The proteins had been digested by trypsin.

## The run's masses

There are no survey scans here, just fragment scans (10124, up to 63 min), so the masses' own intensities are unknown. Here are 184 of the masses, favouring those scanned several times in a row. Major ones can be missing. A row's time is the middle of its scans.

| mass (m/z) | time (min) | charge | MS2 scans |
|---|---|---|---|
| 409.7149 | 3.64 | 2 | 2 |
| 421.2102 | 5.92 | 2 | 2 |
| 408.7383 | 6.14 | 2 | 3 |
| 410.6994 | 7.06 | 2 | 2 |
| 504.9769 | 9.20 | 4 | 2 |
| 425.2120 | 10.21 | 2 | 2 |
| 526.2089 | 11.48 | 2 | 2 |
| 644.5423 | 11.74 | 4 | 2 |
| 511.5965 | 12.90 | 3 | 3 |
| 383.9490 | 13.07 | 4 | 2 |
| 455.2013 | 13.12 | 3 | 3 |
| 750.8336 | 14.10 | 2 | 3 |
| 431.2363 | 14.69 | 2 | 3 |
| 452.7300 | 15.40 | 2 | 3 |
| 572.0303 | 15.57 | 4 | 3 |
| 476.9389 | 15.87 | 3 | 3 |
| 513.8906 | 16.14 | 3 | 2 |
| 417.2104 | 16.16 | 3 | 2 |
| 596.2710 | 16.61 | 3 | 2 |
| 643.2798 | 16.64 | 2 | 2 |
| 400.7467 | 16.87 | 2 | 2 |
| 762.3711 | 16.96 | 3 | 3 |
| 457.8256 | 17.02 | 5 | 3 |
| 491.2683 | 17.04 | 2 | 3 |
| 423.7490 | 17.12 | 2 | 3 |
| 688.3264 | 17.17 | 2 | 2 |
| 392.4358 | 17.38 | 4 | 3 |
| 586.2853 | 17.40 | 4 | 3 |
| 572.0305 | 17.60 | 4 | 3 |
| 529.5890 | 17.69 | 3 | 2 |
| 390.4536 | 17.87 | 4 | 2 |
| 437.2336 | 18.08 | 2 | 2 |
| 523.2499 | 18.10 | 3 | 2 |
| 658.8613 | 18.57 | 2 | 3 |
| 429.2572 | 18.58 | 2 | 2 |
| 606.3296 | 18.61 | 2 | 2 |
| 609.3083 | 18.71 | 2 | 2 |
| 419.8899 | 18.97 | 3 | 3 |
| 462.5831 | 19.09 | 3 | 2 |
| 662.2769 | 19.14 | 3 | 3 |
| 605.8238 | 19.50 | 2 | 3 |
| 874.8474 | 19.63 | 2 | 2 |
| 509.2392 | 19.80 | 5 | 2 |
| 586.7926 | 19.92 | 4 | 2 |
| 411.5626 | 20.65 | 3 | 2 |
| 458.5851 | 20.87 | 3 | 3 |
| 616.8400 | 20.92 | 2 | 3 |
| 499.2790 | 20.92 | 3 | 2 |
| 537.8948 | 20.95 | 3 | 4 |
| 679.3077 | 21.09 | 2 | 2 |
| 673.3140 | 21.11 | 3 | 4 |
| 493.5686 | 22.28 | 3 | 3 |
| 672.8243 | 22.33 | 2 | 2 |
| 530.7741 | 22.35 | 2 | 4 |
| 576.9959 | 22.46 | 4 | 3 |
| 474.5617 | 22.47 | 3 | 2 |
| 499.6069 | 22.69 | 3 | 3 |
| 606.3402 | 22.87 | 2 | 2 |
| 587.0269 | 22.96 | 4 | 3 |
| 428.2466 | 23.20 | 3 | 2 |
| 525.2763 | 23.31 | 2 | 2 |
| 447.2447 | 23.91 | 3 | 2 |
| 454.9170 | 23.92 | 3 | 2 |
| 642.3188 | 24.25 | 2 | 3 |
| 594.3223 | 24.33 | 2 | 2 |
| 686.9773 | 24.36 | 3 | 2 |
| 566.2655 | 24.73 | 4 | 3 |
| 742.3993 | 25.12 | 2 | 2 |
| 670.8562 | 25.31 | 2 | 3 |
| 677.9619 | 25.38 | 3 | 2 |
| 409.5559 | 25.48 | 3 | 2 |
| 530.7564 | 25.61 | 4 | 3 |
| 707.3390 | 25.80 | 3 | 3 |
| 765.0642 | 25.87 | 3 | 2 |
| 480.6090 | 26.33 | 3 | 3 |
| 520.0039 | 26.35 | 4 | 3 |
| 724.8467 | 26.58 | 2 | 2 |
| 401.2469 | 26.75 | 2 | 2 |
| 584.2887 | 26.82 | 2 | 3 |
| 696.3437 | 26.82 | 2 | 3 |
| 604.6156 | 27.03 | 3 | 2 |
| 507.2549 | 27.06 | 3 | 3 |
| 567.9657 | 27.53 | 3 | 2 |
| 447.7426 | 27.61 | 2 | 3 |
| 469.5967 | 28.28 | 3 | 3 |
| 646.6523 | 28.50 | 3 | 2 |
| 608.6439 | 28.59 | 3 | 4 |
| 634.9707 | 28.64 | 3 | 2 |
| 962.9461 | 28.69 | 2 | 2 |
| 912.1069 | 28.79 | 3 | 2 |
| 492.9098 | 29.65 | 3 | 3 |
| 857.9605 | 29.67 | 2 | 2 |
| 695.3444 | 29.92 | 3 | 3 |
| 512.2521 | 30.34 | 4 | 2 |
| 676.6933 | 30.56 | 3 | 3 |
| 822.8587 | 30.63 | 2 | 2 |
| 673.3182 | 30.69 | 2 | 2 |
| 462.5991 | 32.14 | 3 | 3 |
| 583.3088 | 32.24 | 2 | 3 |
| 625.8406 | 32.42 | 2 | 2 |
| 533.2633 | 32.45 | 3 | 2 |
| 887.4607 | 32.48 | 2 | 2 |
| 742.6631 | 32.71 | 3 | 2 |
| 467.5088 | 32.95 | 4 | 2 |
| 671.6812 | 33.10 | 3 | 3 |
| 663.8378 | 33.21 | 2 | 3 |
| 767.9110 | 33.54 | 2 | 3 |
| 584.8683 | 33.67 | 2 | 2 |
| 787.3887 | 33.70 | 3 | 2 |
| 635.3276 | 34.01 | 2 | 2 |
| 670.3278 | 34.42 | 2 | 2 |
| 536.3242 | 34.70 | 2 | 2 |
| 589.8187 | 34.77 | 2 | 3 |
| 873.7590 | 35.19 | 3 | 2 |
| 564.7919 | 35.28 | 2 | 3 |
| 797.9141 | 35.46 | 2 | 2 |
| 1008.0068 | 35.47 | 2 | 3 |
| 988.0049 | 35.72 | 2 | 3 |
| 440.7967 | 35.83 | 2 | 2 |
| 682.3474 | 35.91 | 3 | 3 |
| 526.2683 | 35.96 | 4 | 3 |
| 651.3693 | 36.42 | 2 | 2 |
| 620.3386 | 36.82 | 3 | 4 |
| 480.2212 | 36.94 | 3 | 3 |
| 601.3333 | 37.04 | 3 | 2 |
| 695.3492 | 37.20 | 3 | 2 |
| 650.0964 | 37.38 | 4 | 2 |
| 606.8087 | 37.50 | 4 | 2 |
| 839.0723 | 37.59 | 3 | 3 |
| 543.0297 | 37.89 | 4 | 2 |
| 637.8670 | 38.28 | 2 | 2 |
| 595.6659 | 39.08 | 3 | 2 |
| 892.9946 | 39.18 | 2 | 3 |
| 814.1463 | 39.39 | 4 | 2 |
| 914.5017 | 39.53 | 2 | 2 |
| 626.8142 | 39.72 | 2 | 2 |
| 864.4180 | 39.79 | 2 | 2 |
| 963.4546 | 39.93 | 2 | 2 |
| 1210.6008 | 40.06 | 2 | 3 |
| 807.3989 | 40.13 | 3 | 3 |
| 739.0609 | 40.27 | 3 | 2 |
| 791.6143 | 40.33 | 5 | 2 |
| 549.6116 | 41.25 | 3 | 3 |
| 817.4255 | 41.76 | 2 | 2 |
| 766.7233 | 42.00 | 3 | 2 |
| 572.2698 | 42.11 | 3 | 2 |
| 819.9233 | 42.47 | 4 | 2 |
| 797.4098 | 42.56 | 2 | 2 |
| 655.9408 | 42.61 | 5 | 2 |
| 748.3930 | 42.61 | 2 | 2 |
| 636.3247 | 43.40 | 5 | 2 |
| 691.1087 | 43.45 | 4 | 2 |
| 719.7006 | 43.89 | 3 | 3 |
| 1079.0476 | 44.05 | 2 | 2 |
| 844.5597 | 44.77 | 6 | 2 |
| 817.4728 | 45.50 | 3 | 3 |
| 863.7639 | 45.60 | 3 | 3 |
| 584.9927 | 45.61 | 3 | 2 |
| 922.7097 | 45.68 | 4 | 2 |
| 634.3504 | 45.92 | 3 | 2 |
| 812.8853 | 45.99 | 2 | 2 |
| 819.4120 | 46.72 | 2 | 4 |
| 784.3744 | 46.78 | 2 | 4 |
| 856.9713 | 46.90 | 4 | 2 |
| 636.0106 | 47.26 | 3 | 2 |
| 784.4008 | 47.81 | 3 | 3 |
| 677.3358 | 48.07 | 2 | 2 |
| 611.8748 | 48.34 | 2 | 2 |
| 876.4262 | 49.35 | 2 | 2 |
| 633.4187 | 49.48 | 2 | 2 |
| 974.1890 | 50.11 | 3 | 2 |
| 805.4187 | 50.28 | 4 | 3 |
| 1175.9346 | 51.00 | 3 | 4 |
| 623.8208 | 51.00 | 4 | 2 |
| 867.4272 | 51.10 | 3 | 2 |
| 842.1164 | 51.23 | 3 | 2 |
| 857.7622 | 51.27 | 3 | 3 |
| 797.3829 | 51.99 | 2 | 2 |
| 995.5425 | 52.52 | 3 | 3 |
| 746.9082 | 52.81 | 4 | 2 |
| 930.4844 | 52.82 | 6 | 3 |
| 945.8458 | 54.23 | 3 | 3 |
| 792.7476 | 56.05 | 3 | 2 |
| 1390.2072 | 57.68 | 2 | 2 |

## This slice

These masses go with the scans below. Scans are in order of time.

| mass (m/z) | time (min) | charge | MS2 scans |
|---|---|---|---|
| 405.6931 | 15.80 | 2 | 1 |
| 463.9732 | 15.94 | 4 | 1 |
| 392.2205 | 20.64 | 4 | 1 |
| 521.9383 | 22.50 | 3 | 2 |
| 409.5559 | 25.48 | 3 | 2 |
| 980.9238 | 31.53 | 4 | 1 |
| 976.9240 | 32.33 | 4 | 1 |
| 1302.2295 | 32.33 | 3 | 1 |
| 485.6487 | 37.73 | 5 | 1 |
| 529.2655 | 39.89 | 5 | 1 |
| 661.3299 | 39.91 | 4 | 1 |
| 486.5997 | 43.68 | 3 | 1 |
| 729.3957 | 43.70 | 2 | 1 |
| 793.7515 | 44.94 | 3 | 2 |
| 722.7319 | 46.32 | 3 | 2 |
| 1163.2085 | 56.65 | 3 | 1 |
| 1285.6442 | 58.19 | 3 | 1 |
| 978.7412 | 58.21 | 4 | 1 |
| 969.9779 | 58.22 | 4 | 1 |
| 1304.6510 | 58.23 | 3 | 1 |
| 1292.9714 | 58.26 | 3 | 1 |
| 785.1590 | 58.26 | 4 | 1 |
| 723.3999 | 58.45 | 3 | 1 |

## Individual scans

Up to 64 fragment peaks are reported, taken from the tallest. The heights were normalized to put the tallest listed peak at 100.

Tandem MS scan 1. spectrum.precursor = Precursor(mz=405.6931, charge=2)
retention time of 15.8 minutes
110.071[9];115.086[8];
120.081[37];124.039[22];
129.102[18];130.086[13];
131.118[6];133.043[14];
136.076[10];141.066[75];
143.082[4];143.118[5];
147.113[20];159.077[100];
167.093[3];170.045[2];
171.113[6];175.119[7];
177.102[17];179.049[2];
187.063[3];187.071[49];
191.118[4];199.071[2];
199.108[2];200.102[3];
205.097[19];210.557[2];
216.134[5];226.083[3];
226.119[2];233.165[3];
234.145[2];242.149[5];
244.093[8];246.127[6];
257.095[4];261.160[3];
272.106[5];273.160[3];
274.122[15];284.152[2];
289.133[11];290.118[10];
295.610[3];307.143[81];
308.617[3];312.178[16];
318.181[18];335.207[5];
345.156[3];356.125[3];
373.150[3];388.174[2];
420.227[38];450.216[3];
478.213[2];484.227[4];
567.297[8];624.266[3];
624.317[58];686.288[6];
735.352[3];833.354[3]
Ion assignments:
- 147.113: y1+ +K
- 307.143: y2+ +C(+57.02)
- 420.227: y3+ +L
- 567.297: y4+ +F
- 284.152: y4++
- 624.317: y5+ +G
- 187.071: b2+ +GE
- 244.093: b3+ +G
- 129.102: y1-H2O+
- 130.086: y1-NH3+
- 289.133: y2-H2O+
- 290.118: y2-NH3+
- 735.352: y6-H2O+
- 226.083: b3-H2O+
- 373.150: b4-H2O+
- 159.077: a2+
- 177.102: int. GF-CO
- 205.097: int. GF
- 233.165: int. FL-CO
- 246.127: int. LC(+57.02)-CO
- 261.160: int. FL
- 274.122: int. LC(+57.02)
- 318.181: int. GFL
- 478.213: int. GFLC(+57.02)
- 120.081: imm F
- 133.043: imm C(cam)
Possible sequences:
- GEGFLC(+57.02)K (confident)
Probable co-eluting peptide: AAGLAFSDGDHR/3 at m/z 406.19, with b2+ 143.082, y1+ 175.119, b3+ 200.102, y2+ 312.178, y4+ 484.227, y6+ 686.288, y7+ 833.354

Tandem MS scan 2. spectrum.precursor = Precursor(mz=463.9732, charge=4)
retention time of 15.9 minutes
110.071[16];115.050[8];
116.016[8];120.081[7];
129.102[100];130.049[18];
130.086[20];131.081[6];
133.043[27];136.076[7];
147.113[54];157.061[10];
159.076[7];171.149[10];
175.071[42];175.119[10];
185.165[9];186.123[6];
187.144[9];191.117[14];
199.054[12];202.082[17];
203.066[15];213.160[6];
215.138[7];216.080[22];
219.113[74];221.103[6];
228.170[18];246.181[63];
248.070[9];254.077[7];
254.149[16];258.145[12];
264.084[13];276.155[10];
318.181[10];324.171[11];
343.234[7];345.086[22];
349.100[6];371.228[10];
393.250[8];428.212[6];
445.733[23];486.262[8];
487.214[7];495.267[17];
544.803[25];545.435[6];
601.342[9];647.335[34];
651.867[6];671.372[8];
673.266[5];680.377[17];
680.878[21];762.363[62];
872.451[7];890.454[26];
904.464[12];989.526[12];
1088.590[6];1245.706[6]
Ion assignments:
- 147.113: y1+ +K
- 276.155: y2+ +E
- 647.335: y6+
- 324.171: y6++
- 762.363: y7+ +N(+0.98)
- 890.454: y8+ +K
- 445.733: y8++
- 989.526: y9+ +V
- 495.267: y9++
- 1088.590: y10+ +V
- 544.803: y10++
- 601.342: y11++ +L
- 651.867: y12++ +T
- 680.377: y13++ +G
- 203.066: b2+ +DS
- 129.102: y1-H2O+
- 130.086: y1-NH3+
- 258.145: y2-H2O+
- 872.451: y8-H2O+
- 486.262: y9-H2O++
- 671.372: y13-H2O++
- 345.086: b3-H2O+
- 175.071: a2+
- 115.050: int. GG
- 131.081: int. GT-CO
- 159.076: int. GT
- 185.165: int. LV-CO
- 186.123: int. GK
- 187.144: int. TL-CO
- 213.160: int. LV
- 215.138: int. TL
- 228.170: int. VK
- 248.070: int. SC(+57.02)
- 349.100: int. C(+57.02)MG
- 371.228: int. GTLV
- 133.043: imm C(cam)
- 680.878: y13++ iso1
Possible sequences:
- DSC(+57.02)MGTLVVKN(+0.98)GGKEEK (confident)

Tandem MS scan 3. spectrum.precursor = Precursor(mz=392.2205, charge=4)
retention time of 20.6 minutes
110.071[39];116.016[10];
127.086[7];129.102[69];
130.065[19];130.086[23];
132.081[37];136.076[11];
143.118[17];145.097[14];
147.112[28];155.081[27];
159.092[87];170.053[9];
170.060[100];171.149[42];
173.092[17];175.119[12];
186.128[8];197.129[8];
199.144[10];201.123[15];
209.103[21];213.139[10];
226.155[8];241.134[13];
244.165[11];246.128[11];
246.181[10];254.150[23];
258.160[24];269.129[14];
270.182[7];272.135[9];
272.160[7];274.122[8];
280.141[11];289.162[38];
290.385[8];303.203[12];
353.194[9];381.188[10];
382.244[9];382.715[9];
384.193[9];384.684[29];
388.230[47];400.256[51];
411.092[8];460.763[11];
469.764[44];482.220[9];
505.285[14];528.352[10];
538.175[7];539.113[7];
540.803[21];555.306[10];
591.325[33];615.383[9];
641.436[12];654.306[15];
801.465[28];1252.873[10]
Ion assignments:
- 147.112: y1+ +K
- 246.181: y2+ +V
- 303.203: y3+ +G
- 400.256: y4+ +P
- 528.352: y5+ +K
- 641.436: y6+ +I
- 801.465: y7+ +C(+57.02)
- 469.764: y8++ +H
- 505.285: y9++ +A
- 540.803: y10++ +A
- 591.325: y11++ +T
- 129.102: y1-H2O+
- 130.086: y1-NH3+
- 382.244: y4-H2O+
- 258.160: a2+
- 254.150: int. PGV
- 272.160: int. VTA
- 280.141: int. AAH
- 381.188: int. TAAH
- 482.220: int. AHC(+57.02)I
- 110.071: imm H
- 159.092: imm W
Possible sequences:
- WVVTAAHC(+57.02)IKPGVK (confident)

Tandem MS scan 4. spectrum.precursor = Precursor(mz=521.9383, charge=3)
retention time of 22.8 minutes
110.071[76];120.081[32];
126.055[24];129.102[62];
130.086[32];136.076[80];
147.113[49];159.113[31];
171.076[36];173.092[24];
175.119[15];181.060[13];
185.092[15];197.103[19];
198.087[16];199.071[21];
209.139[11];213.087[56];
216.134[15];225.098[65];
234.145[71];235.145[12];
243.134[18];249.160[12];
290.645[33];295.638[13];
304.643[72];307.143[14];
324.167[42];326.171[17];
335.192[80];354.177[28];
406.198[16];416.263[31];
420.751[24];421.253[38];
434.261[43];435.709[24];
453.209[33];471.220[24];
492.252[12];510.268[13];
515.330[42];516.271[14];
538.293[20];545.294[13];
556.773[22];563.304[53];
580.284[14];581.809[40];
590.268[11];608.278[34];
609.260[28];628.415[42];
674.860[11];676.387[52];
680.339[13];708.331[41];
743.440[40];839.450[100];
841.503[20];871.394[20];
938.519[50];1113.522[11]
Ion assignments:
- 147.113: y1+ +K
- 234.145: y2+ +S
- 335.192: y3+ +T
- 434.261: y4+ +V
- 563.304: y5+ +E
- 676.387: y6+ +L
- 839.450: y7+ +Y
- 938.519: y8+ +V
- 538.293: y9++ +H
- 581.809: y10++ +S
- 674.860: y12++ +SV
- 129.102: y1-H2O+
- 130.086: y1-NH3+
- 216.134: y2-H2O+
- 545.294: y5-H2O+
- 198.087: b2-H2O+
- 199.071: b2-NH3+
- 471.220: b5-H2O+
- 608.278: b6-H2O+
- 609.260: b6-NH3+
- 304.643: b6-H2O++
- 708.331: b7-NH3+
- 354.177: b7-H2O++
- 871.394: b8-NH3+
- 435.709: b8-H2O++
- 492.252: b9-H2O++
- 1113.522: b10-NH3+
- 556.773: b10-H2O++
- 197.103: int. SH-CO
- 225.098: int. SH
- 243.134: int. LE
- 324.167: int. VSH
- 406.198: int. YLE
- 110.071: imm H
- 136.076: imm Y
Possible sequences:
- QSSVSHVYLEVTSK (confident)

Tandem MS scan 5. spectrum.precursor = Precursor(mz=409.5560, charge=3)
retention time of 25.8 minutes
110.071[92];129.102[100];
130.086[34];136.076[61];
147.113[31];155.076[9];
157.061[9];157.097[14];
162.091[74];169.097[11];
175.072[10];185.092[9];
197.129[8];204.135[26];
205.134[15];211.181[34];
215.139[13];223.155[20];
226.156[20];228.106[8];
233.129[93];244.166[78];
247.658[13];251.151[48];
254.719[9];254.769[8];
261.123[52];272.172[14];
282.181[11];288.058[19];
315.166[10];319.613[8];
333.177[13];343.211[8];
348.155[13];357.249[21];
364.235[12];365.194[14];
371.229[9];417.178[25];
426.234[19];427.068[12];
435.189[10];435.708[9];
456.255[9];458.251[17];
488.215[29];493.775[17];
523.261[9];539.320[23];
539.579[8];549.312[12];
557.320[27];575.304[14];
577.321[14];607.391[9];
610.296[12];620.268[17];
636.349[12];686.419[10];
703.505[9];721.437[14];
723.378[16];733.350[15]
Ion assignments:
- 147.113: y1+ +K
- 244.166: y2+ +P
- 357.249: y3+ +L
- 247.658: y4++ +H
- 607.391: y5+ +L
- 721.437: y6+ +N
- 261.123: b2+ +(+26.02)-YA
- 348.155: b3+ +S
- 435.189: b4+ +S
- 620.268: b6+ +AN
- 733.350: b7+ +L
- 435.708: b8++ +H
- 129.102: y1-H2O+
- 130.086: y1-NH3+
- 226.156: y2-H2O+
- 417.178: b4-H2O+
- 488.215: b5-H2O+
- 162.091: a1+
- 233.129: a2+
- 157.061: int. SS-H2O
- 175.072: int. SS
- 223.155: int. LH-CO
- 251.151: int. LH
- 364.235: int. LHL
- 365.194: int. NLH
- 110.071: imm H
- 136.076: imm Y
Possible sequences:
- (+26.02)-YASSANLHLPK (fairly confident)

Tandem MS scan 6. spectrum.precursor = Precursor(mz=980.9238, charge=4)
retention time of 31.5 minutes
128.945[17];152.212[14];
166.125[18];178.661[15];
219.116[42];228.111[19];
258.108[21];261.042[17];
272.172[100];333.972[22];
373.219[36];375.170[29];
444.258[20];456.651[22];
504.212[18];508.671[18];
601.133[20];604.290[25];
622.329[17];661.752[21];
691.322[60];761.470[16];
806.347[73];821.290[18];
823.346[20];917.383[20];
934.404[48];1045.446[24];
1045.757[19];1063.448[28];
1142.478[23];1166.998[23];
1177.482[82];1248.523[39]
Ion assignments:
- 272.172: y2+ +PR
- 373.219: y3+ +T
- 444.258: y4+ +A
- 604.290: y5+ +C(+57.02)
- 691.322: y6+ +S
- 806.347: y7+ +D
- 934.404: y8+ +Q
- 1063.448: y9+ +E
- 1177.482: y10+ +N
- 1248.523: y11+ +A
- 375.170: b3+ +M(+15.99)VQ
- 504.212: b4+ +E
- 917.383: y8-NH3+
- 1045.446: y9-H2O+
- 219.116: a2+
- 258.108: int. QE
Possible sequences:
- M(+15.99)VQEQC(+57.02)C(+57.02)QNQLEELHC(+57.02)ATGINLANEQDSC(+57.02)ATPR (fairly confident)

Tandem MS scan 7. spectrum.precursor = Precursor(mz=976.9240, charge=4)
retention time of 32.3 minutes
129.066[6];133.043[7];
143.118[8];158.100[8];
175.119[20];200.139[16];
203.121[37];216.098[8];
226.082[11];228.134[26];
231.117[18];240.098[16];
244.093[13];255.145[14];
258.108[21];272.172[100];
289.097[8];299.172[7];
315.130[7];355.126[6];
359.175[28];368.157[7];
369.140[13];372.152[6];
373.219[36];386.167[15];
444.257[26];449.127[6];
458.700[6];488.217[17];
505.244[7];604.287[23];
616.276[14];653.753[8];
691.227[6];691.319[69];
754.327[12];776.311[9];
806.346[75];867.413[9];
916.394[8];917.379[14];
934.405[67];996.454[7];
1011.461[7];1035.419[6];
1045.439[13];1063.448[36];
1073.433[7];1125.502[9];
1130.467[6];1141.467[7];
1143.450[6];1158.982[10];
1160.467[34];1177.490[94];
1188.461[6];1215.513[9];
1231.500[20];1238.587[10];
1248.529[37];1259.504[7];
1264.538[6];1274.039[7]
Compared with scan 6, this peptide measures about 16.00 Da lighter. Recurring here: scan 6's y4+, y5+, y6+, y7+, y8+, y9+, y10+ and y11+. Shifted by that mass: that scan's b3+ to 359.175, b4+ to 488.217.
Ion assignments:
- 175.119: y1+ +R
- 272.172: y2+ +P
- 373.219: y3+ +T
- 444.257: y4+ +A
- 604.287: y5+ +C(+57.02)
- 691.319: y6+ +S
- 806.346: y7+ +D
- 934.405: y8+ +Q
- 1063.448: y9+ +E
- 1177.490: y10+ +N
- 1248.529: y11+ +A
- 231.117: b2+ +MV
- 359.175: b3+ +Q
- 488.217: b4+ +E
- 616.276: b5+ +Q
- 776.311: b6+ +C(+57.02)
- 1130.467: b18++
- 1158.982: b19++ +G
- 1215.513: b20++ +I
- 255.145: y2-NH3+
- 916.394: y8-H2O+
- 917.379: y8-NH3+
- 458.700: y8-H2O++
- 1045.439: y9-H2O+
- 1160.467: y10-NH3+
- 1231.500: y11-NH3+
- 1035.419: b16-H2O++
- 203.121: a2+
- 200.139: int. VQ-CO
- 216.098: int. NE-CO
- 226.082: int. NE-H2O
- 228.134: int. VQ
- 240.098: int. QE-H2O
- 244.093: int. NE
- 258.108: int. QE
- 289.097: int. QC(+57.02)
- 299.172: int. NLA
- 315.130: int. ANE
- 368.157: int. QEQ-H2O
- 372.152: int. NEQ
- 386.167: int. QEQ
- 449.127: int. QC(+57.02)C(+57.02)
- 133.043: imm C(cam)
Possible sequences:
- MVQEQC(+57.02)C(+57.02)QNQLEELHC(+57.02)ATGINLANEQDSC(+57.02)ATPR (confident)

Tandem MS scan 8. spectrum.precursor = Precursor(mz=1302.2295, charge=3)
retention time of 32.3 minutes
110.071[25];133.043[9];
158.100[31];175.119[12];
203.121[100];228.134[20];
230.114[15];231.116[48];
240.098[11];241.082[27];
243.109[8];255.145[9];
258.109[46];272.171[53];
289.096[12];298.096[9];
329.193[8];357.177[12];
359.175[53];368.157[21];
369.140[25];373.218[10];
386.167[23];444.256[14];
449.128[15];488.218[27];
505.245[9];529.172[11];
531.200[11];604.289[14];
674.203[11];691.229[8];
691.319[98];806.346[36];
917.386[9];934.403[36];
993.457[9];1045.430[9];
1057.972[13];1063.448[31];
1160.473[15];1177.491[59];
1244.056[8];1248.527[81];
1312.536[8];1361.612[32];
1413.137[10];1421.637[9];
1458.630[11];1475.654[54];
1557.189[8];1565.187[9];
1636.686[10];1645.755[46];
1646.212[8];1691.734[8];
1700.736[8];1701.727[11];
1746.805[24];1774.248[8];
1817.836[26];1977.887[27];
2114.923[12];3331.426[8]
Same neutral mass as scan 7, at another charge and at about the same time. Recurring here: that scan's y4+, y5+, y6+, y7+, y8+, y9+, y10+ and y11+.
Ion assignments:
- 175.119: y1+ +R
- 272.171: y2+ +P
- 373.218: y3+ +T
- 444.256: y4+ +A
- 604.289: y5+ +C(+57.02)
- 691.319: y6+ +S
- 806.346: y7+ +D
- 934.403: y8+ +Q
- 1063.448: y9+ +E
- 1177.491: y10+ +N
- 1248.527: y11+ +A
- 1361.612: y12+ +L
- 1475.654: y13+ +N
- 1645.755: y15+ +GI
- 1746.805: y16+ +T
- 1817.836: y17+ +A
- 1977.887: y18+ +C(+57.02)
- 2114.923: y19+ +H
- 1057.972: y19++
- 1565.187: y27++
- 231.116: b2+ +MV
- 359.175: b3+ +Q
- 488.218: b4+ +E
- 255.145: y2-NH3+
- 917.386: y8-NH3+
- 1045.430: y9-H2O+
- 1160.473: y10-NH3+
- 1458.630: y13-NH3+
- 1636.686: y28-NH3++
- 1700.736: y29-NH3++
- 203.121: a2+
- 228.134: int. VQ
- 230.114: int. ATG
- 240.098: int. QE-H2O
- 243.109: int. QN
- 258.109: int. QE
- 289.096: int. QC(+57.02)
- 298.096: int. HC(+57.02)
- 357.177: int. VQE
- 368.157: int. QEQ-H2O
- 386.167: int. QEQ
- 449.128: int. QC(+57.02)C(+57.02)
- 531.200: int. C(+57.02)QNQ
- 110.071: imm H
- 133.043: imm C(cam)
Possible sequences:
- MVQEQC(+57.02)C(+57.02)QNQLEELHC(+57.02)ATGINLANEQDSC(+57.02)ATPR (confident)

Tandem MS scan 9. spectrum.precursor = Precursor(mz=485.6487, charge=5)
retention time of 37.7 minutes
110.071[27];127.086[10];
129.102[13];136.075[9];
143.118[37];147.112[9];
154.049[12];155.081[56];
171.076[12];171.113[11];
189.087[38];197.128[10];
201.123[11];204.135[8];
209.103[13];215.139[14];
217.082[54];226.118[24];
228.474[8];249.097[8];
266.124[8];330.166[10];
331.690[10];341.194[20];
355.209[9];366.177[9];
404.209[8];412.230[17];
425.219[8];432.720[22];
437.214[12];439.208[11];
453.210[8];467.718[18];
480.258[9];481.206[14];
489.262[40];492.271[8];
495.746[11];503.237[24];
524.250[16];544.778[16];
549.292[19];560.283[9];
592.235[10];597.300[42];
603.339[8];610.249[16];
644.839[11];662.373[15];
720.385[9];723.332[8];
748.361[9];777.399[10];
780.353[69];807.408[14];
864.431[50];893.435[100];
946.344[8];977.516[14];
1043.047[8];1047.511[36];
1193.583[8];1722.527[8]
Ion assignments:
- 147.112: y1+ +K
- 341.194: y2+ +H(+57.02)
- 412.230: y3+ +A
- 549.292: y4+ +H
- 662.373: y5+ +L
- 331.690: y5++
- 777.399: y6+ +D
- 864.431: y7+ +S
- 432.720: y7++
- 977.516: y8+ +L
- 489.262: y8++
- 1193.583: y10+ +SE
- 597.300: y10++
- 171.113: b2+ +AV
- 437.214: b4+ +EH
- 780.353: b7+ +LDD
- 893.435: b8+ +L
- 495.746: b9++ +P
- 1047.511: b10+ +G
- 129.102: y1-H2O+
- 480.258: y8-H2O++
- 544.778: y9-H2O++
- 644.839: y11-H2O++
- 143.118: a2+
- 127.086: int. PG-CO
- 155.081: int. PG
- 189.087: int. SE-CO
- 201.123: int. LS
- 209.103: int. HA
- 217.082: int. SE
- 226.118: int. PGA
- 266.124: int. AH(+57.02)
- 330.166: int. LSE
- 366.177: int. VEH
- 453.210: int. SDLH
- 481.206: int. HLDD
- 110.071: imm H
Possible sequences:
- AVEHLDDLPGALSELSDLHAH(+57.02)K (leaning)

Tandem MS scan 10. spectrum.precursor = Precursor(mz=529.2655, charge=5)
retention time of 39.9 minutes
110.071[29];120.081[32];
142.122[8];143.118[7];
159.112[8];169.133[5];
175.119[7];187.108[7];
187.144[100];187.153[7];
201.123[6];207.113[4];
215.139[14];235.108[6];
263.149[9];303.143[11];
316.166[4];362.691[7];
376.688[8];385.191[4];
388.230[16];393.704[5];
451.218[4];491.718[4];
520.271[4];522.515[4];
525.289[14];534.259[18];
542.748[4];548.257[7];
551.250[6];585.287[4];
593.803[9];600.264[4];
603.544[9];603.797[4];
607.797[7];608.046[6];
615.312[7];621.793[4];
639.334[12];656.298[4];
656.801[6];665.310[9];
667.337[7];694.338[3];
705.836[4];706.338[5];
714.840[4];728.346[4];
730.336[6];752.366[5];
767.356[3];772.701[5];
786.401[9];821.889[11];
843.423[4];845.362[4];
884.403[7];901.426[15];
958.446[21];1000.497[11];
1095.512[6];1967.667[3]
Ion assignments:
- 175.119: y1+ +R
- 388.230: y3+ +NV
- 525.289: y4+ +H
- 263.149: y4++
- 639.334: y5+ +N
- 786.401: y6+ +F
- 393.704: y6++
- 901.426: y7+ +D
- 451.218: y7++
- 1000.497: y8+ +V
- 593.803: y10++ +SV
- 667.337: y11++ +F
- 215.139: b2+ +TI
- 752.366: b19+++
- 385.191: y6-NH3++
- 884.403: y7-NH3+
- 585.287: y10-NH3++
- 520.271: b9-H2O++
- 187.144: a2+
- 159.112: int. SV-CO
- 187.108: int. SV
- 207.113: int. FS-CO
- 235.108: int. FS
- 110.071: imm H
- 120.081: imm F
Possible sequences:
- TILDDLRTEDHFSVVDFNHNVR (fairly confident)

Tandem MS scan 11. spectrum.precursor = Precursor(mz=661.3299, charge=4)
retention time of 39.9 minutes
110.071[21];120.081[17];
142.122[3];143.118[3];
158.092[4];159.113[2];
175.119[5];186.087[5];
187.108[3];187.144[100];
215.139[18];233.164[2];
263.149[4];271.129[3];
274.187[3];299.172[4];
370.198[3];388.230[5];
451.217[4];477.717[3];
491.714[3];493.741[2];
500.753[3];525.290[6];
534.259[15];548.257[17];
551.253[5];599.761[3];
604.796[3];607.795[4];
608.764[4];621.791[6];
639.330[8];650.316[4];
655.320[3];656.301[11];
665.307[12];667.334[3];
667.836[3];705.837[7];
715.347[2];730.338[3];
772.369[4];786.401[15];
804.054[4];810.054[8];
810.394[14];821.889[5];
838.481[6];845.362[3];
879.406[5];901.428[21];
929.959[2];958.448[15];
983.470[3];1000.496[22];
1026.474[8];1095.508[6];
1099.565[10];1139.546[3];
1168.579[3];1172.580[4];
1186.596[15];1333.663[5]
The same neutral mass as scan 10, at another charge and at about the same time. Shared peaks include scan 10's y4+, y4++, y5+, y6+, y7+, y7++, y8+ and y11++.
Ion assignments:
- 175.119: y1+ +R
- 274.187: y2+ +V
- 388.230: y3+ +N
- 525.290: y4+ +H
- 263.149: y4++
- 639.330: y5+ +N
- 786.401: y6+ +F
- 901.428: y7+ +D
- 451.217: y7++
- 1000.496: y8+ +V
- 500.753: y8++
- 1099.565: y9+ +V
- 1186.596: y10+ +S
- 1333.663: y11+ +F
- 667.334: y11++
- 810.054: y20+++
- 607.795: y20++++
- 215.139: b2+ +TI
- 1172.580: b10+
- 655.320: b11++ +H
- 772.369: b13++ +FS
- 158.092: y1-NH3+
- 983.470: y8-NH3+
- 1168.579: y10-H2O+
- 187.144: a2+
- 159.113: int. SV-CO
- 187.108: int. SV
- 110.071: imm H
- 120.081: imm F
- 667.836: y11++ iso1
- 810.394: y20+++ iso1
Possible sequences:
- TILDDLRTEDHFSVVDFNHNVR (confident)

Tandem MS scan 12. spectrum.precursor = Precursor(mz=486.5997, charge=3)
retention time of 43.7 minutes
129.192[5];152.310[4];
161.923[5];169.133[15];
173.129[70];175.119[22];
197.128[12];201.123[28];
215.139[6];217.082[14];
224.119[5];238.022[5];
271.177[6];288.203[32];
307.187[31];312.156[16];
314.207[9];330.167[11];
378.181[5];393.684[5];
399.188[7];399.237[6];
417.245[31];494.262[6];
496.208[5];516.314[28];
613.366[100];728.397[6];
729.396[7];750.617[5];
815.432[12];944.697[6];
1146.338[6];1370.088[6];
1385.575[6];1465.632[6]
Ion assignments:
- 175.119: y1+ +R
- 288.203: y2+ +L
- 417.245: y3+ +E
- 516.314: y4+ +V
- 613.366: y5+ +P
- 307.187: y5++
- 728.397: y6+ +D
- 815.432: y7+ +S
- 201.123: b2+ +SL
- 314.207: b3+ +L
- 271.177: y2-NH3+
- 399.237: y3-H2O+
- 173.129: a2+
- 729.396: precursor++
- 169.133: int. PV-CO
- 197.128: int. PV
- 217.082: int. SE
- 312.156: int. DPV
- 330.167: int. LSE
- 399.188: int. SDPV
Possible sequences:
- SLLSELSDPVELR (confident)

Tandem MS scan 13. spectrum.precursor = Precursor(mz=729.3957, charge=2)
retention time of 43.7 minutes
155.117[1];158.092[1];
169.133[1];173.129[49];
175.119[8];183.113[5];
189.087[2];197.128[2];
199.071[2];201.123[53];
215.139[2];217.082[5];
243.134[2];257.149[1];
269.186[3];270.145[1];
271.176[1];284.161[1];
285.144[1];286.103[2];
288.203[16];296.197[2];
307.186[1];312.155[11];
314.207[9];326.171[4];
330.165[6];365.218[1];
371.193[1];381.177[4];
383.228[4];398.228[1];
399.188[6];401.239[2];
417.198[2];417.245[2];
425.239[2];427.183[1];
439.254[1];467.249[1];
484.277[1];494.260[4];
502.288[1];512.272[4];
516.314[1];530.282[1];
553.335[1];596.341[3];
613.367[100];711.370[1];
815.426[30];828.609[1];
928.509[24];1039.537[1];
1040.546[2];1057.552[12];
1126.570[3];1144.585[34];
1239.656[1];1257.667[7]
The same neutral mass as scan 12, at another charge and at about the same time. The peaks in common include scan 12's b2+, b3+, y1+, y2+, y3+, y4+, y5+ and y7+.
Ion assignments:
- 175.119: y1+ +R
- 288.203: y2+ +L
- 417.245: y3+ +E
- 516.314: y4+ +V
- 613.367: y5+ +P
- 815.426: y7+ +SD
- 928.509: y8+ +L
- 1057.552: y9+ +E
- 1144.585: y10+ +S
- 1257.667: y11+ +L
- 201.123: b2+ +SL
- 314.207: b3+ +L
- 401.239: b4+ +S
- 530.282: b5+ +E
- 158.092: y1-NH3+
- 271.176: y2-NH3+
- 596.341: y5-NH3+
- 711.370: y6-NH3+
- 1039.537: y9-H2O+
- 1126.570: y10-H2O+
- 1239.656: y11-H2O+
- 183.113: b2-H2O+
- 296.197: b3-H2O+
- 383.228: b4-H2O+
- 512.272: b5-H2O+
- 173.129: a2+
- 502.288: a5+
- 169.133: int. PV-CO
- 189.087: int. SE-CO
- 197.128: int. PV
- 199.071: int. SE-H2O
- 215.139: int. EL-CO
- 217.082: int. SE
- 243.134: int. EL
- 312.155: int. DPV
- 326.171: int. PVE
- 330.165: int. LSE
- 399.188: int. SDPV
- 417.198: int. SELS
- 439.254: int. PVEL
Possible sequences:
- SLLSELSDPVELR (confident)

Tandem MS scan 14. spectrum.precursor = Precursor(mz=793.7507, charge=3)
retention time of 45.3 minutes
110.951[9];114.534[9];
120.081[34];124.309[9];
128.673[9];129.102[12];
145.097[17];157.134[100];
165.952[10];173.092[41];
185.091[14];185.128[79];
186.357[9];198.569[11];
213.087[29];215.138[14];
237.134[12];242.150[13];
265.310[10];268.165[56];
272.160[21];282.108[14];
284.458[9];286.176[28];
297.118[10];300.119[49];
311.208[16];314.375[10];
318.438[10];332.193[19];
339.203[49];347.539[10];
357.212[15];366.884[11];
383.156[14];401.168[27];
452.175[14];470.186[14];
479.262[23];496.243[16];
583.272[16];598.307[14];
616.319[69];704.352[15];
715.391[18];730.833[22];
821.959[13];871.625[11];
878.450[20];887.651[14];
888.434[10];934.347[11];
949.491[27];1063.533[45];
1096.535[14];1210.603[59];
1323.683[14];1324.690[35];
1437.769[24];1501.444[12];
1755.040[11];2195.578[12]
Ion assignments:
- 332.193: y3+ +QGK
- 479.262: y4+ +F
- 616.319: y5+ +H
- 715.391: y6+ +V
- 878.450: y7+ +Y
- 949.491: y8+ +A
- 1063.533: y9+ +N
- 1210.603: y10+ +F
- 1323.683: y11+ +L
- 185.128: b2+ +AL
- 286.176: b3+ +T
- 357.212: b4+ +A
- 129.102: y1-H2O+
- 268.165: b3-H2O+
- 339.203: b4-H2O+
- 157.134: a2+
- 145.097: int. TA-CO
- 173.092: int. TA
- 185.091: int. SP
- 213.087: int. PD
- 215.138: int. LT
- 237.134: int. VH
- 272.160: int. TAV
- 282.108: int. SPD-H2O
- 300.119: int. SPD
- 401.168: int. PDST
- 120.081: imm F
Possible sequences:
- ALTAVSPDSTLLFNAYVHFQGK (confident)

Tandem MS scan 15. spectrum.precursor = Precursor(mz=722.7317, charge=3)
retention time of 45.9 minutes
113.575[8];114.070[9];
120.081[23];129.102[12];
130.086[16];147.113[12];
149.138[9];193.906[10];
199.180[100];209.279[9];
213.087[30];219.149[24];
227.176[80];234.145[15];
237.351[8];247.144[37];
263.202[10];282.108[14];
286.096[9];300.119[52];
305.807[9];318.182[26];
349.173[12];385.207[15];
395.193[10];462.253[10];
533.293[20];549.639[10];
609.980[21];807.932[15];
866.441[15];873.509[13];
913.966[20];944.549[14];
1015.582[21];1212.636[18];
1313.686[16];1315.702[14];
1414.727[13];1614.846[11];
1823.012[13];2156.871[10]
Ion assignments:
- 147.113: y1+ +K
- 234.145: y2+ +S
- 1212.636: y10+
- 1313.686: y11+ +T
- 1414.727: y12+ +T
- 1614.846: y14+ +SL
- 807.932: y14++
- 913.966: y16++ +PD
- 227.176: b2+ +LL
- 129.102: y1-H2O+
- 130.086: y1-NH3+
- 199.180: a2+
- 282.108: int. PDS-H2O
- 300.119: int. PDS
Possible sequences:
- LLLPDSLTTWEIH(+57.02)GVSLSK (doubtful)
- LLLPDSLTTWE(+57.02)IHGVSLSK (doubtful)
The doubt is over which residue is modified.

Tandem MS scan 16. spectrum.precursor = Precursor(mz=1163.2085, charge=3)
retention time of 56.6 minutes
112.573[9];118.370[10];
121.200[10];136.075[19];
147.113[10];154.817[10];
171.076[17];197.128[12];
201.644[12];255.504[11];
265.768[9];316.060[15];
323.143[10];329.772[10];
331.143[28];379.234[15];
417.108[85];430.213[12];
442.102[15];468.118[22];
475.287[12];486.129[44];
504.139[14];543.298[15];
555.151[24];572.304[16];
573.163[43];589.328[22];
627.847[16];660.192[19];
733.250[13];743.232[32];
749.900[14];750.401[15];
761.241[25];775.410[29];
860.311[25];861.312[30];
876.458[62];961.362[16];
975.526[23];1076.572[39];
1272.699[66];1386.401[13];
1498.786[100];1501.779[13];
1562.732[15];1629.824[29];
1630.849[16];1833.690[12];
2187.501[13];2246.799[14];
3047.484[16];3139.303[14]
Ion assignments:
- 147.113: y1+ +K
- 475.287: y5+
- 589.328: y6+ +N
- 775.410: y7+ +W
- 876.458: y8+ +T
- 975.526: y9+ +V
- 1076.572: y10+ +T
- 1272.699: y12+ +PV
- 1498.786: y14+ +PE
- 749.900: y14++
- 1629.824: y15+ +M
- 316.060: b3+ +C(+39.99)GD
- 417.108: b4+ +T
- 504.139: b5+ +S
- 572.304: y6-NH3+
- 627.847: y12-H2O++
- 486.129: b5-H2O+
- 573.163: b6-H2O+
- 660.192: b7-H2O+
- 761.241: b8-H2O+
- 860.311: b9-H2O+
- 961.362: b10-H2O+
- 197.128: int. PV
- 331.143: int. LGC(+57.02)
- 430.213: int. GC(+57.02)LV
- 136.075: imm Y
- 750.401: y14++ iso1
Possible sequences:
- C(+39.99)GDTSSSTVTLGC(+57.02)LVSSYMPEPVTVTWNSGALK (tentative)

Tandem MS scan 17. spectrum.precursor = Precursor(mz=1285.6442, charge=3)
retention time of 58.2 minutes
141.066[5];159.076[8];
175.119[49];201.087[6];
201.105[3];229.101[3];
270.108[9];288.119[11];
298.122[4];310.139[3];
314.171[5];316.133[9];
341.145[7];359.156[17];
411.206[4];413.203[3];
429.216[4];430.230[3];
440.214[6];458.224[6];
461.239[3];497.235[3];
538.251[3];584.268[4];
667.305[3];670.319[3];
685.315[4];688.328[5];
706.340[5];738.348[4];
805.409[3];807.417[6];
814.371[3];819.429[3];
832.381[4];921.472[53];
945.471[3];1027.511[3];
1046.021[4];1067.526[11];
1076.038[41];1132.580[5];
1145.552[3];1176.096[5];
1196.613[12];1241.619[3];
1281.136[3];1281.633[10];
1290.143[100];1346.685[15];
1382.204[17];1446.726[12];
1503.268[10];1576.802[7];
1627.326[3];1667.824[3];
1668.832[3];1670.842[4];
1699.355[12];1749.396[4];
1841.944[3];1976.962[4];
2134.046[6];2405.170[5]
Ion assignments:
- 175.119: y1+ +R
- 1196.613: y9+
- 807.417: y12++ +FNR
- 1841.944: y14+ +VE
- 921.472: y14++
- 1027.511: y16++ +PD
- 1076.038: y17++ +P
- 1132.580: y18++ +L
- 1176.096: y19++ +S
- 1241.619: y20++ +M
- 1290.143: y21++ +P
- 1346.685: y22++ +I
- 1382.204: y23++ +A
- 1446.726: y24++ +E
- 1503.268: y25++ +L
- 1576.802: y26++ +F
- 1627.326: y27++ +T
- 1670.842: y28++ +S
- 1699.355: y29++ +G
- 159.076: b2+ +GT
- 288.119: b3+ +E
- 359.156: b4+ +A
- 458.224: b5+ +V
- 411.206: y6-H2O++
- 2134.046: y17-NH3+
- 1067.526: y17-NH3++
- 1281.136: y21-H2O++
- 1281.633: y21-NH3++
- 141.066: b2-H2O+
- 270.108: b3-H2O+
- 341.145: b4-H2O+
- 440.214: b5-H2O+
- 497.235: b6-H2O+
- 584.268: b7-H2O+
- 685.315: b8-H2O+
- 832.381: b9-H2O+
- 945.471: b10-H2O+
- 1145.552: b12-H2O+
- 430.230: a5+
- 201.087: int. EA
- 201.105: int. PM-CO
- 229.101: int. PM
- 298.122: int. PMS-H2O
- 310.139: int. PPD
- 314.171: int. LEA
- 316.133: int. PMS
- 429.216: int. IPMS
- 461.239: int. FLEA
- 538.251: int. PPDVE
Possible sequences:
- GTEAVGSTFLEAIPMSLPPDVEFNRPFLC(+57.02)ILYDR (confident)

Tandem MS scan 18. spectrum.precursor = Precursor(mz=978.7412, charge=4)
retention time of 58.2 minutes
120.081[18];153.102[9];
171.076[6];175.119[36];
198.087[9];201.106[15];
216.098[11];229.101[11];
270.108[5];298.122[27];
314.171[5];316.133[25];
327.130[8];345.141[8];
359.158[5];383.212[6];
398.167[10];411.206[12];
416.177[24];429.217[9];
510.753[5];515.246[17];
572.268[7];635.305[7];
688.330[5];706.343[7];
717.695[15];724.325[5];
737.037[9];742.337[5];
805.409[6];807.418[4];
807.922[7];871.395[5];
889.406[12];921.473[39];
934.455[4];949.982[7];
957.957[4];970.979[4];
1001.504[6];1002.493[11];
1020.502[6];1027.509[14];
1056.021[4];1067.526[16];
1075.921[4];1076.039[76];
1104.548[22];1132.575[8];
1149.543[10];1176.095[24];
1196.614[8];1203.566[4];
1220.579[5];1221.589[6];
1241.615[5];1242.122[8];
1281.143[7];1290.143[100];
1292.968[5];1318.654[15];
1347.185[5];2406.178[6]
Relative to scan 17, this peptide measures about 57.02 Da heavier. The peaks in common include scan 17's y12++, y14++, y16++, y17++, y18++, y19++, y20++ and y21++. Shifted by that mass: scan 17's b2+ to 216.098, b3+ to 345.141, b4+ to 416.177, b5+ to 515.246.
Ion assignments:
- 175.119: y1+ +R
- 1196.614: y9+
- 807.418: y12++ +FNR
- 921.473: y14++ +VE
- 1027.509: y16++ +PD
- 1076.039: y17++ +P
- 717.695: y17+++
- 1132.575: y18++ +L
- 1176.095: y19++ +S
- 1241.615: y20++ +M
- 1290.143: y21++ +P
- 216.098: b2+ +(+57.02)-GT
- 345.141: b3+ +E
- 416.177: b4+ +A
- 515.246: b5+ +V
- 572.268: b6+ +G
- 1020.502: b10+
- 1149.543: b11+ +E
- 1220.579: b12+ +A
- 411.206: y6-H2O++
- 1067.526: y17-NH3++
- 1281.143: y21-H2O++
- 198.087: b2-H2O+
- 327.130: b3-H2O+
- 398.167: b4-H2O+
- 742.337: b8-H2O+
- 889.406: b9-H2O+
- 1002.493: b10-H2O+
- 201.106: int. PM-CO
- 229.101: int. PM
- 298.122: int. PMS-H2O
- 314.171: int. LEA
- 316.133: int. PMS
- 429.217: int. IPMS
- 120.081: imm F
- 807.922: y12++ iso1
- 1221.589: b12+ iso1
- 1242.122: y20++ iso1
Possible sequences:
- (+57.02)-GTEAVGSTFLEAIPMSLPPDVEFNRPFLC(+57.02)ILYDR (leaning)

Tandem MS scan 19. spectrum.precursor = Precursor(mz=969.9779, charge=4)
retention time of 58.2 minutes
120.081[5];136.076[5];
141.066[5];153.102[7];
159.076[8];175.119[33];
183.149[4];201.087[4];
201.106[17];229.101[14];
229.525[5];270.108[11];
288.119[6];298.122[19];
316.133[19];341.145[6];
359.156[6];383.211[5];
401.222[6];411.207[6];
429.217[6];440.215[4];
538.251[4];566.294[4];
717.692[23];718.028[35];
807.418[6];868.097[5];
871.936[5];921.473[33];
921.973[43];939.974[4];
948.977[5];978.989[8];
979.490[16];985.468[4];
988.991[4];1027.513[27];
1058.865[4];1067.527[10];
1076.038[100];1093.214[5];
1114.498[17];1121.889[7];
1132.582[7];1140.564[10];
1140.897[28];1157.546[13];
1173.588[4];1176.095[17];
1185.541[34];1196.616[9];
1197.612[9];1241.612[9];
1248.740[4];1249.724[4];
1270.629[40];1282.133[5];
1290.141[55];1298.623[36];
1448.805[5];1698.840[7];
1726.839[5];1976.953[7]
Against scan 17, this peptide measures about 21.97 Da heavier. Shared peaks include that scan's y12++, y14++, y16++, y17++, y18++, y19++, y20++ and y21++.
Ion assignments:
- 175.119: y1+ +R
- 566.294: y4+ +LYD
- 1196.616: y9+
- 807.418: y12++ +FNR
- 871.936: y13++ +E
- 921.473: y14++ +V
- 978.989: y15++ +D
- 1027.513: y16++ +P
- 1076.038: y17++ +P
- 717.692: y17+++
- 1132.582: y18++ +L
- 1176.095: y19++ +S
- 1241.612: y20++ +M
- 1290.141: y21++ +P
- 1058.865: y26+++
- 1140.564: y29+++ +GST
- 1173.588: y30+++ +V
- 159.076: b2+ +GT
- 288.119: b3+ +E
- 359.156: b4+ +A
- 1114.498: b11+
- 1185.541: b12+ +A
- 1298.623: b13+ +I
- 1726.839: b17+
- 411.207: y6-H2O++
- 1067.527: y17-NH3++
- 141.066: b2-H2O+
- 270.108: b3-H2O+
- 341.145: b4-H2O+
- 440.215: b5-H2O+
- 1157.546: a12+
- 1270.629: a13+
- 1698.840: a17+
- 201.087: int. EA
- 201.106: int. PM-CO
- 229.101: int. PM
- 298.122: int. PMS-H2O
- 316.133: int. PMS
- 429.217: int. IPMS
- 538.251: int. PPDVE
- 120.081: imm F
- 136.076: imm Y
- 718.028: y17+++ iso1
- 921.973: y14++ iso1
- 979.490: y15++ iso1
- 1140.897: y29+++ iso1
- 1197.612: y9+ iso1
Possible sequences:
- GTEAVGSTFLEAIPMSLPPDVEFNRPFLC(+57.02)ILYDR + a sodium ion in place of a proton (+21.982 Da) (site open) (fairly confident)

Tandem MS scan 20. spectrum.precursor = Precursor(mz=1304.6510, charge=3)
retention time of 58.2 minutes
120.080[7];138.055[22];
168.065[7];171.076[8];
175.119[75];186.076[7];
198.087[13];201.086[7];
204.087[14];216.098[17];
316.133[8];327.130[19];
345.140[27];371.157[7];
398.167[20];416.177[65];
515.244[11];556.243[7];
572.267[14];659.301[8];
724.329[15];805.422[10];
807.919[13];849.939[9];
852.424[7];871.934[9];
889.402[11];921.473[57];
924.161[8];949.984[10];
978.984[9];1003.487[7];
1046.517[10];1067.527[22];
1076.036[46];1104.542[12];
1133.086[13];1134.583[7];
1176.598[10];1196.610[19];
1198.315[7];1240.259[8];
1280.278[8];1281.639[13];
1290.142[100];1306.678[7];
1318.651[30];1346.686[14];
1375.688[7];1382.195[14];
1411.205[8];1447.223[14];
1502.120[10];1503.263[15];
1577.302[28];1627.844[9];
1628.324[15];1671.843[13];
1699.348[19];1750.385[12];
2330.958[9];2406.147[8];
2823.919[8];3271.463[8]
Ion assignments:
- 175.119: y1+ +R
- 1196.610: y9+
- 871.934: y13++
- 921.473: y14++ +V
- 978.984: y15++ +D
- 1076.036: y17++ +PP
- 1290.142: y21++
- 1346.686: y22++ +I
- 1382.195: y23++ +A
- 1503.263: y25++ +LE
- 1699.348: y29++
- 216.098: b2+ +(+57.02)-GT
- 345.140: b3+ +E
- 416.177: b4+ +A
- 515.244: b5+ +V
- 572.267: b6+ +G
- 659.301: b7+ +S
- 1067.527: y17-NH3++
- 1281.639: y21-NH3++
- 198.087: b2-H2O+
- 327.130: b3-H2O+
- 398.167: b4-H2O+
- 889.402: b9-H2O+
- 201.086: int. EA
- 316.133: int. PMS
- 120.080: imm F
Possible sequences:
- (+57.02)-GTEAVGSTFLEAIPMSLPPDVEFNRPFLC(+57.02)ILYDR (tentative)

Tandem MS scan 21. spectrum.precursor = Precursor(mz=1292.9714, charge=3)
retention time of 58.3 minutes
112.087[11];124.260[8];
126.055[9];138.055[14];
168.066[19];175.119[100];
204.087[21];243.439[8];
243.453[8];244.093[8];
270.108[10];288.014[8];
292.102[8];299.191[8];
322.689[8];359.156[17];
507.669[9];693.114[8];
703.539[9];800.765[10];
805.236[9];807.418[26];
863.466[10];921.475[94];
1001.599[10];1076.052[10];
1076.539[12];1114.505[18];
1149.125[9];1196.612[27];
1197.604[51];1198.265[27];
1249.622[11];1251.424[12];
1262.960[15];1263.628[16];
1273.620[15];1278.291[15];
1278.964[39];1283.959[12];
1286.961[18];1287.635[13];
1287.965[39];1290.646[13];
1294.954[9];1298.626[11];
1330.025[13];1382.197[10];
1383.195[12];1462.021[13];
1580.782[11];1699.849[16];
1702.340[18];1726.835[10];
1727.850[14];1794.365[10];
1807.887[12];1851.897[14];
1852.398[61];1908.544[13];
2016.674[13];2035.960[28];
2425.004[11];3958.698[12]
Ion assignments:
- 175.119: y1+ +R
- 1196.612: y9+
- 807.418: y12++ +FNR
- 921.475: y14++ +VE
- 1076.052: y17++ +PPD
- 1382.197: y23++
- 359.156: b4+
- 1114.505: b11+
- 1298.626: b13+ +AI
- 1726.835: b17+
- 2035.960: b20+ +PPD
- 1794.365: b32++
- 1851.897: b33++ +D
- 270.108: b3-H2O+
- 1286.961: precursor-H2O+++
- 112.087: imm R-NH3
- 1727.850: b17+ iso1
- 1852.398: b33++ iso1
Possible sequences:
- GTEAVGSTFLEAIPMSLPPDVEFNRPFLC(+57.02)ILYDR with a sodium ion in place of a proton (+21.982 Da); the site is not settled (tentative)

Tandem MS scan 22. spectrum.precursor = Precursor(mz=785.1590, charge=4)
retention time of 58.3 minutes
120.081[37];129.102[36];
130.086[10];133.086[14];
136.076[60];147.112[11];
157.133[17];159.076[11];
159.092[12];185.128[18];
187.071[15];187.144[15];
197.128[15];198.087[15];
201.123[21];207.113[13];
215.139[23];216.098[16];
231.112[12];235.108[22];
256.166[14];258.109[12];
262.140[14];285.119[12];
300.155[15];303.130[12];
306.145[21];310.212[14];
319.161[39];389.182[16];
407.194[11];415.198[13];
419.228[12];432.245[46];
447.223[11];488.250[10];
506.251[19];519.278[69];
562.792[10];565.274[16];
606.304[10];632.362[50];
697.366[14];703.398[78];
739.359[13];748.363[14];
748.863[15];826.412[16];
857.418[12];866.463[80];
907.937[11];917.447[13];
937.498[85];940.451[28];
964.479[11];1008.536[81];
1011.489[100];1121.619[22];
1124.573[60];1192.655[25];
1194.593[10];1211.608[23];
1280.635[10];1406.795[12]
Ion assignments:
- 147.112: y1+ +K
- 262.140: y2+ +D
- 319.161: y3+ +G
- 432.245: y4+ +L
- 519.278: y5+ +S
- 632.362: y6+ +L
- 703.398: y7+ +A
- 866.463: y8+ +Y
- 937.498: y9+ +A
- 1008.536: y10+ +A
- 1121.619: y11+ +I
- 1192.655: y12+ +A
- 1406.795: y14+ +TL
- 187.071: b2+ +AD
- 300.155: b3+ +I
- 447.223: b4+ +F
- 697.366: b6+ +LH
- 826.412: b7+ +E
- 940.451: b8+ +N
- 1011.489: b9+ +A
- 506.251: b9++
- 1124.573: b10+ +L
- 562.792: b10++
- 1211.608: b11+ +S
- 606.304: b11++
- 129.102: y1-H2O+
- 130.086: y1-NH3+
- 1280.635: b12-H2O+
- 748.363: b14-H2O++
- 857.418: b16-H2O++
- 907.937: b17-H2O++
- 964.479: b18-H2O++
- 159.076: a2+
- 419.228: a4+
- 157.133: int. AL-CO
- 185.128: int. AL
- 187.144: int. TL-CO
- 197.128: int. TL-H2O
- 198.087: int. SQ-H2O
- 201.123: int. LS
- 207.113: int. AY-CO
- 215.139: int. TL
- 216.098: int. SQ
- 235.108: int. AY
- 256.166: int. AIA
- 285.119: int. SSQ-H2O
- 303.130: int. SSQ
- 306.145: int. SAF
- 407.194: int. SAFT
- 120.081: imm F
- 136.076: imm Y
- 748.863: b14-H2O++ iso1
Possible sequences:
- ADIFLHENALSSQSAFTLAIAAYALSLGDK (confident)

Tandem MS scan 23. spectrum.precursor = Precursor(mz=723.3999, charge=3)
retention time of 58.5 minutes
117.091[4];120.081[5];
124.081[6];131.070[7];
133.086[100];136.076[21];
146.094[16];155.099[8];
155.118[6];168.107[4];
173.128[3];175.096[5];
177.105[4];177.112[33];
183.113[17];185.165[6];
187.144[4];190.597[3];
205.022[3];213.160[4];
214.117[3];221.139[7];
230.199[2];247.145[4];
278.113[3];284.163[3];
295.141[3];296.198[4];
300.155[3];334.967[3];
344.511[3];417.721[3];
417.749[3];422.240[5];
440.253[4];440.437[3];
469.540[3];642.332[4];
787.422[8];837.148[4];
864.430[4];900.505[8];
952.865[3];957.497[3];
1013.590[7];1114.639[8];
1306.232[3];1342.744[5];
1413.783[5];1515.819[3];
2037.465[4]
Ion assignments:
- 787.422: y7+
- 900.505: y8+ +L
- 1013.590: y9+ +L
- 1114.639: y10+ +T
- 1342.744: y12+ +DI
- 1413.783: y13+ +A
- 183.113: b2+ +(+26.02)-VG
- 296.198: b3+ +L
- 440.253: b5+ +SG
- 642.332: b7+ +MA
- 422.240: b5-H2O+
- 155.118: a2+
- 300.155: int. IAD
- 120.081: imm F
Possible sequences:
- (+26.02)-VGLSGMAIADITLLSGFHALR (fairly confident)

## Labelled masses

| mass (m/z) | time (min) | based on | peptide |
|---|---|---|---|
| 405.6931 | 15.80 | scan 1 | GEGFLC(+57.02)K |
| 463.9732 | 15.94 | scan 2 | DSC(+57.02)MGTLVVKN(+0.98)GGKEEK |
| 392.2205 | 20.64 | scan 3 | WVVTAAHC(+57.02)IKPGVK |
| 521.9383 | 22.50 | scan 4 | QSSVSHVYLEVTSK |
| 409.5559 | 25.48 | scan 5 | (+26.02)-YASSANLHLPK |
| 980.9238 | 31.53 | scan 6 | M(+15.99)VQEQC(+57.02)C(+57.02)QNQLEELHC(+57.02)ATGINLANEQDSC(+57.02)ATPR |
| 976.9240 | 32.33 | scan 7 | MVQEQC(+57.02)C(+57.02)QNQLEELHC(+57.02)ATGINLANEQDSC(+57.02)ATPR |
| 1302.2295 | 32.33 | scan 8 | MVQEQC(+57.02)C(+57.02)QNQLEELHC(+57.02)ATGINLANEQDSC(+57.02)ATPR |
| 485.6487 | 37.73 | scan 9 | AVEHLDDLPGALSELSDLHAH(+57.02)K (uncertain) |
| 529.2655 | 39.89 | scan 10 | TILDDLRTEDHFSVVDFNHNVR |
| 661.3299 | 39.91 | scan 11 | TILDDLRTEDHFSVVDFNHNVR |
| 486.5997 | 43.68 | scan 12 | SLLSELSDPVELR |
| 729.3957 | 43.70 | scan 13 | SLLSELSDPVELR |
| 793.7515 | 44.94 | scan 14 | ALTAVSPDSTLLFNAYVHFQGK |
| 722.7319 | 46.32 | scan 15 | LLLPDSLTTWEIH(+57.02)GVSLSK (only a guess) |
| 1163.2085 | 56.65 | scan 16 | C(+39.99)GDTSSSTVTLGC(+57.02)LVSSYMPEPVTVTWNSGALK (only a guess) |
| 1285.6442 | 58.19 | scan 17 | GTEAVGSTFLEAIPMSLPPDVEFNRPFLC(+57.02)ILYDR |
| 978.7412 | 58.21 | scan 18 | (+57.02)-GTEAVGSTFLEAIPMSLPPDVEFNRPFLC(+57.02)ILYDR (uncertain) |
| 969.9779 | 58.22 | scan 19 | GTEAVGSTFLEAIPMSLPPDVEFNRPFLC(+57.02)ILYDR, carrying a sodium ion in place of a proton (+21.982 Da) at an undetermined site |
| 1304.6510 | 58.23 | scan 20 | (+57.02)-GTEAVGSTFLEAIPMSLPPDVEFNRPFLC(+57.02)ILYDR (only a guess) |
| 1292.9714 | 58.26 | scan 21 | GTEAVGSTFLEAIPMSLPPDVEFNRPFLC(+57.02)ILYDR with a sodium ion in place of a proton (+21.982 Da) (unlocalised) (only a guess) |
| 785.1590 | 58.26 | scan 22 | ADIFLHENALSSQSAFTLAIAAYALSLGDK |
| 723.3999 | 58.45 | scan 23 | (+26.02)-VGLSGMAIADITLLSGFHALR |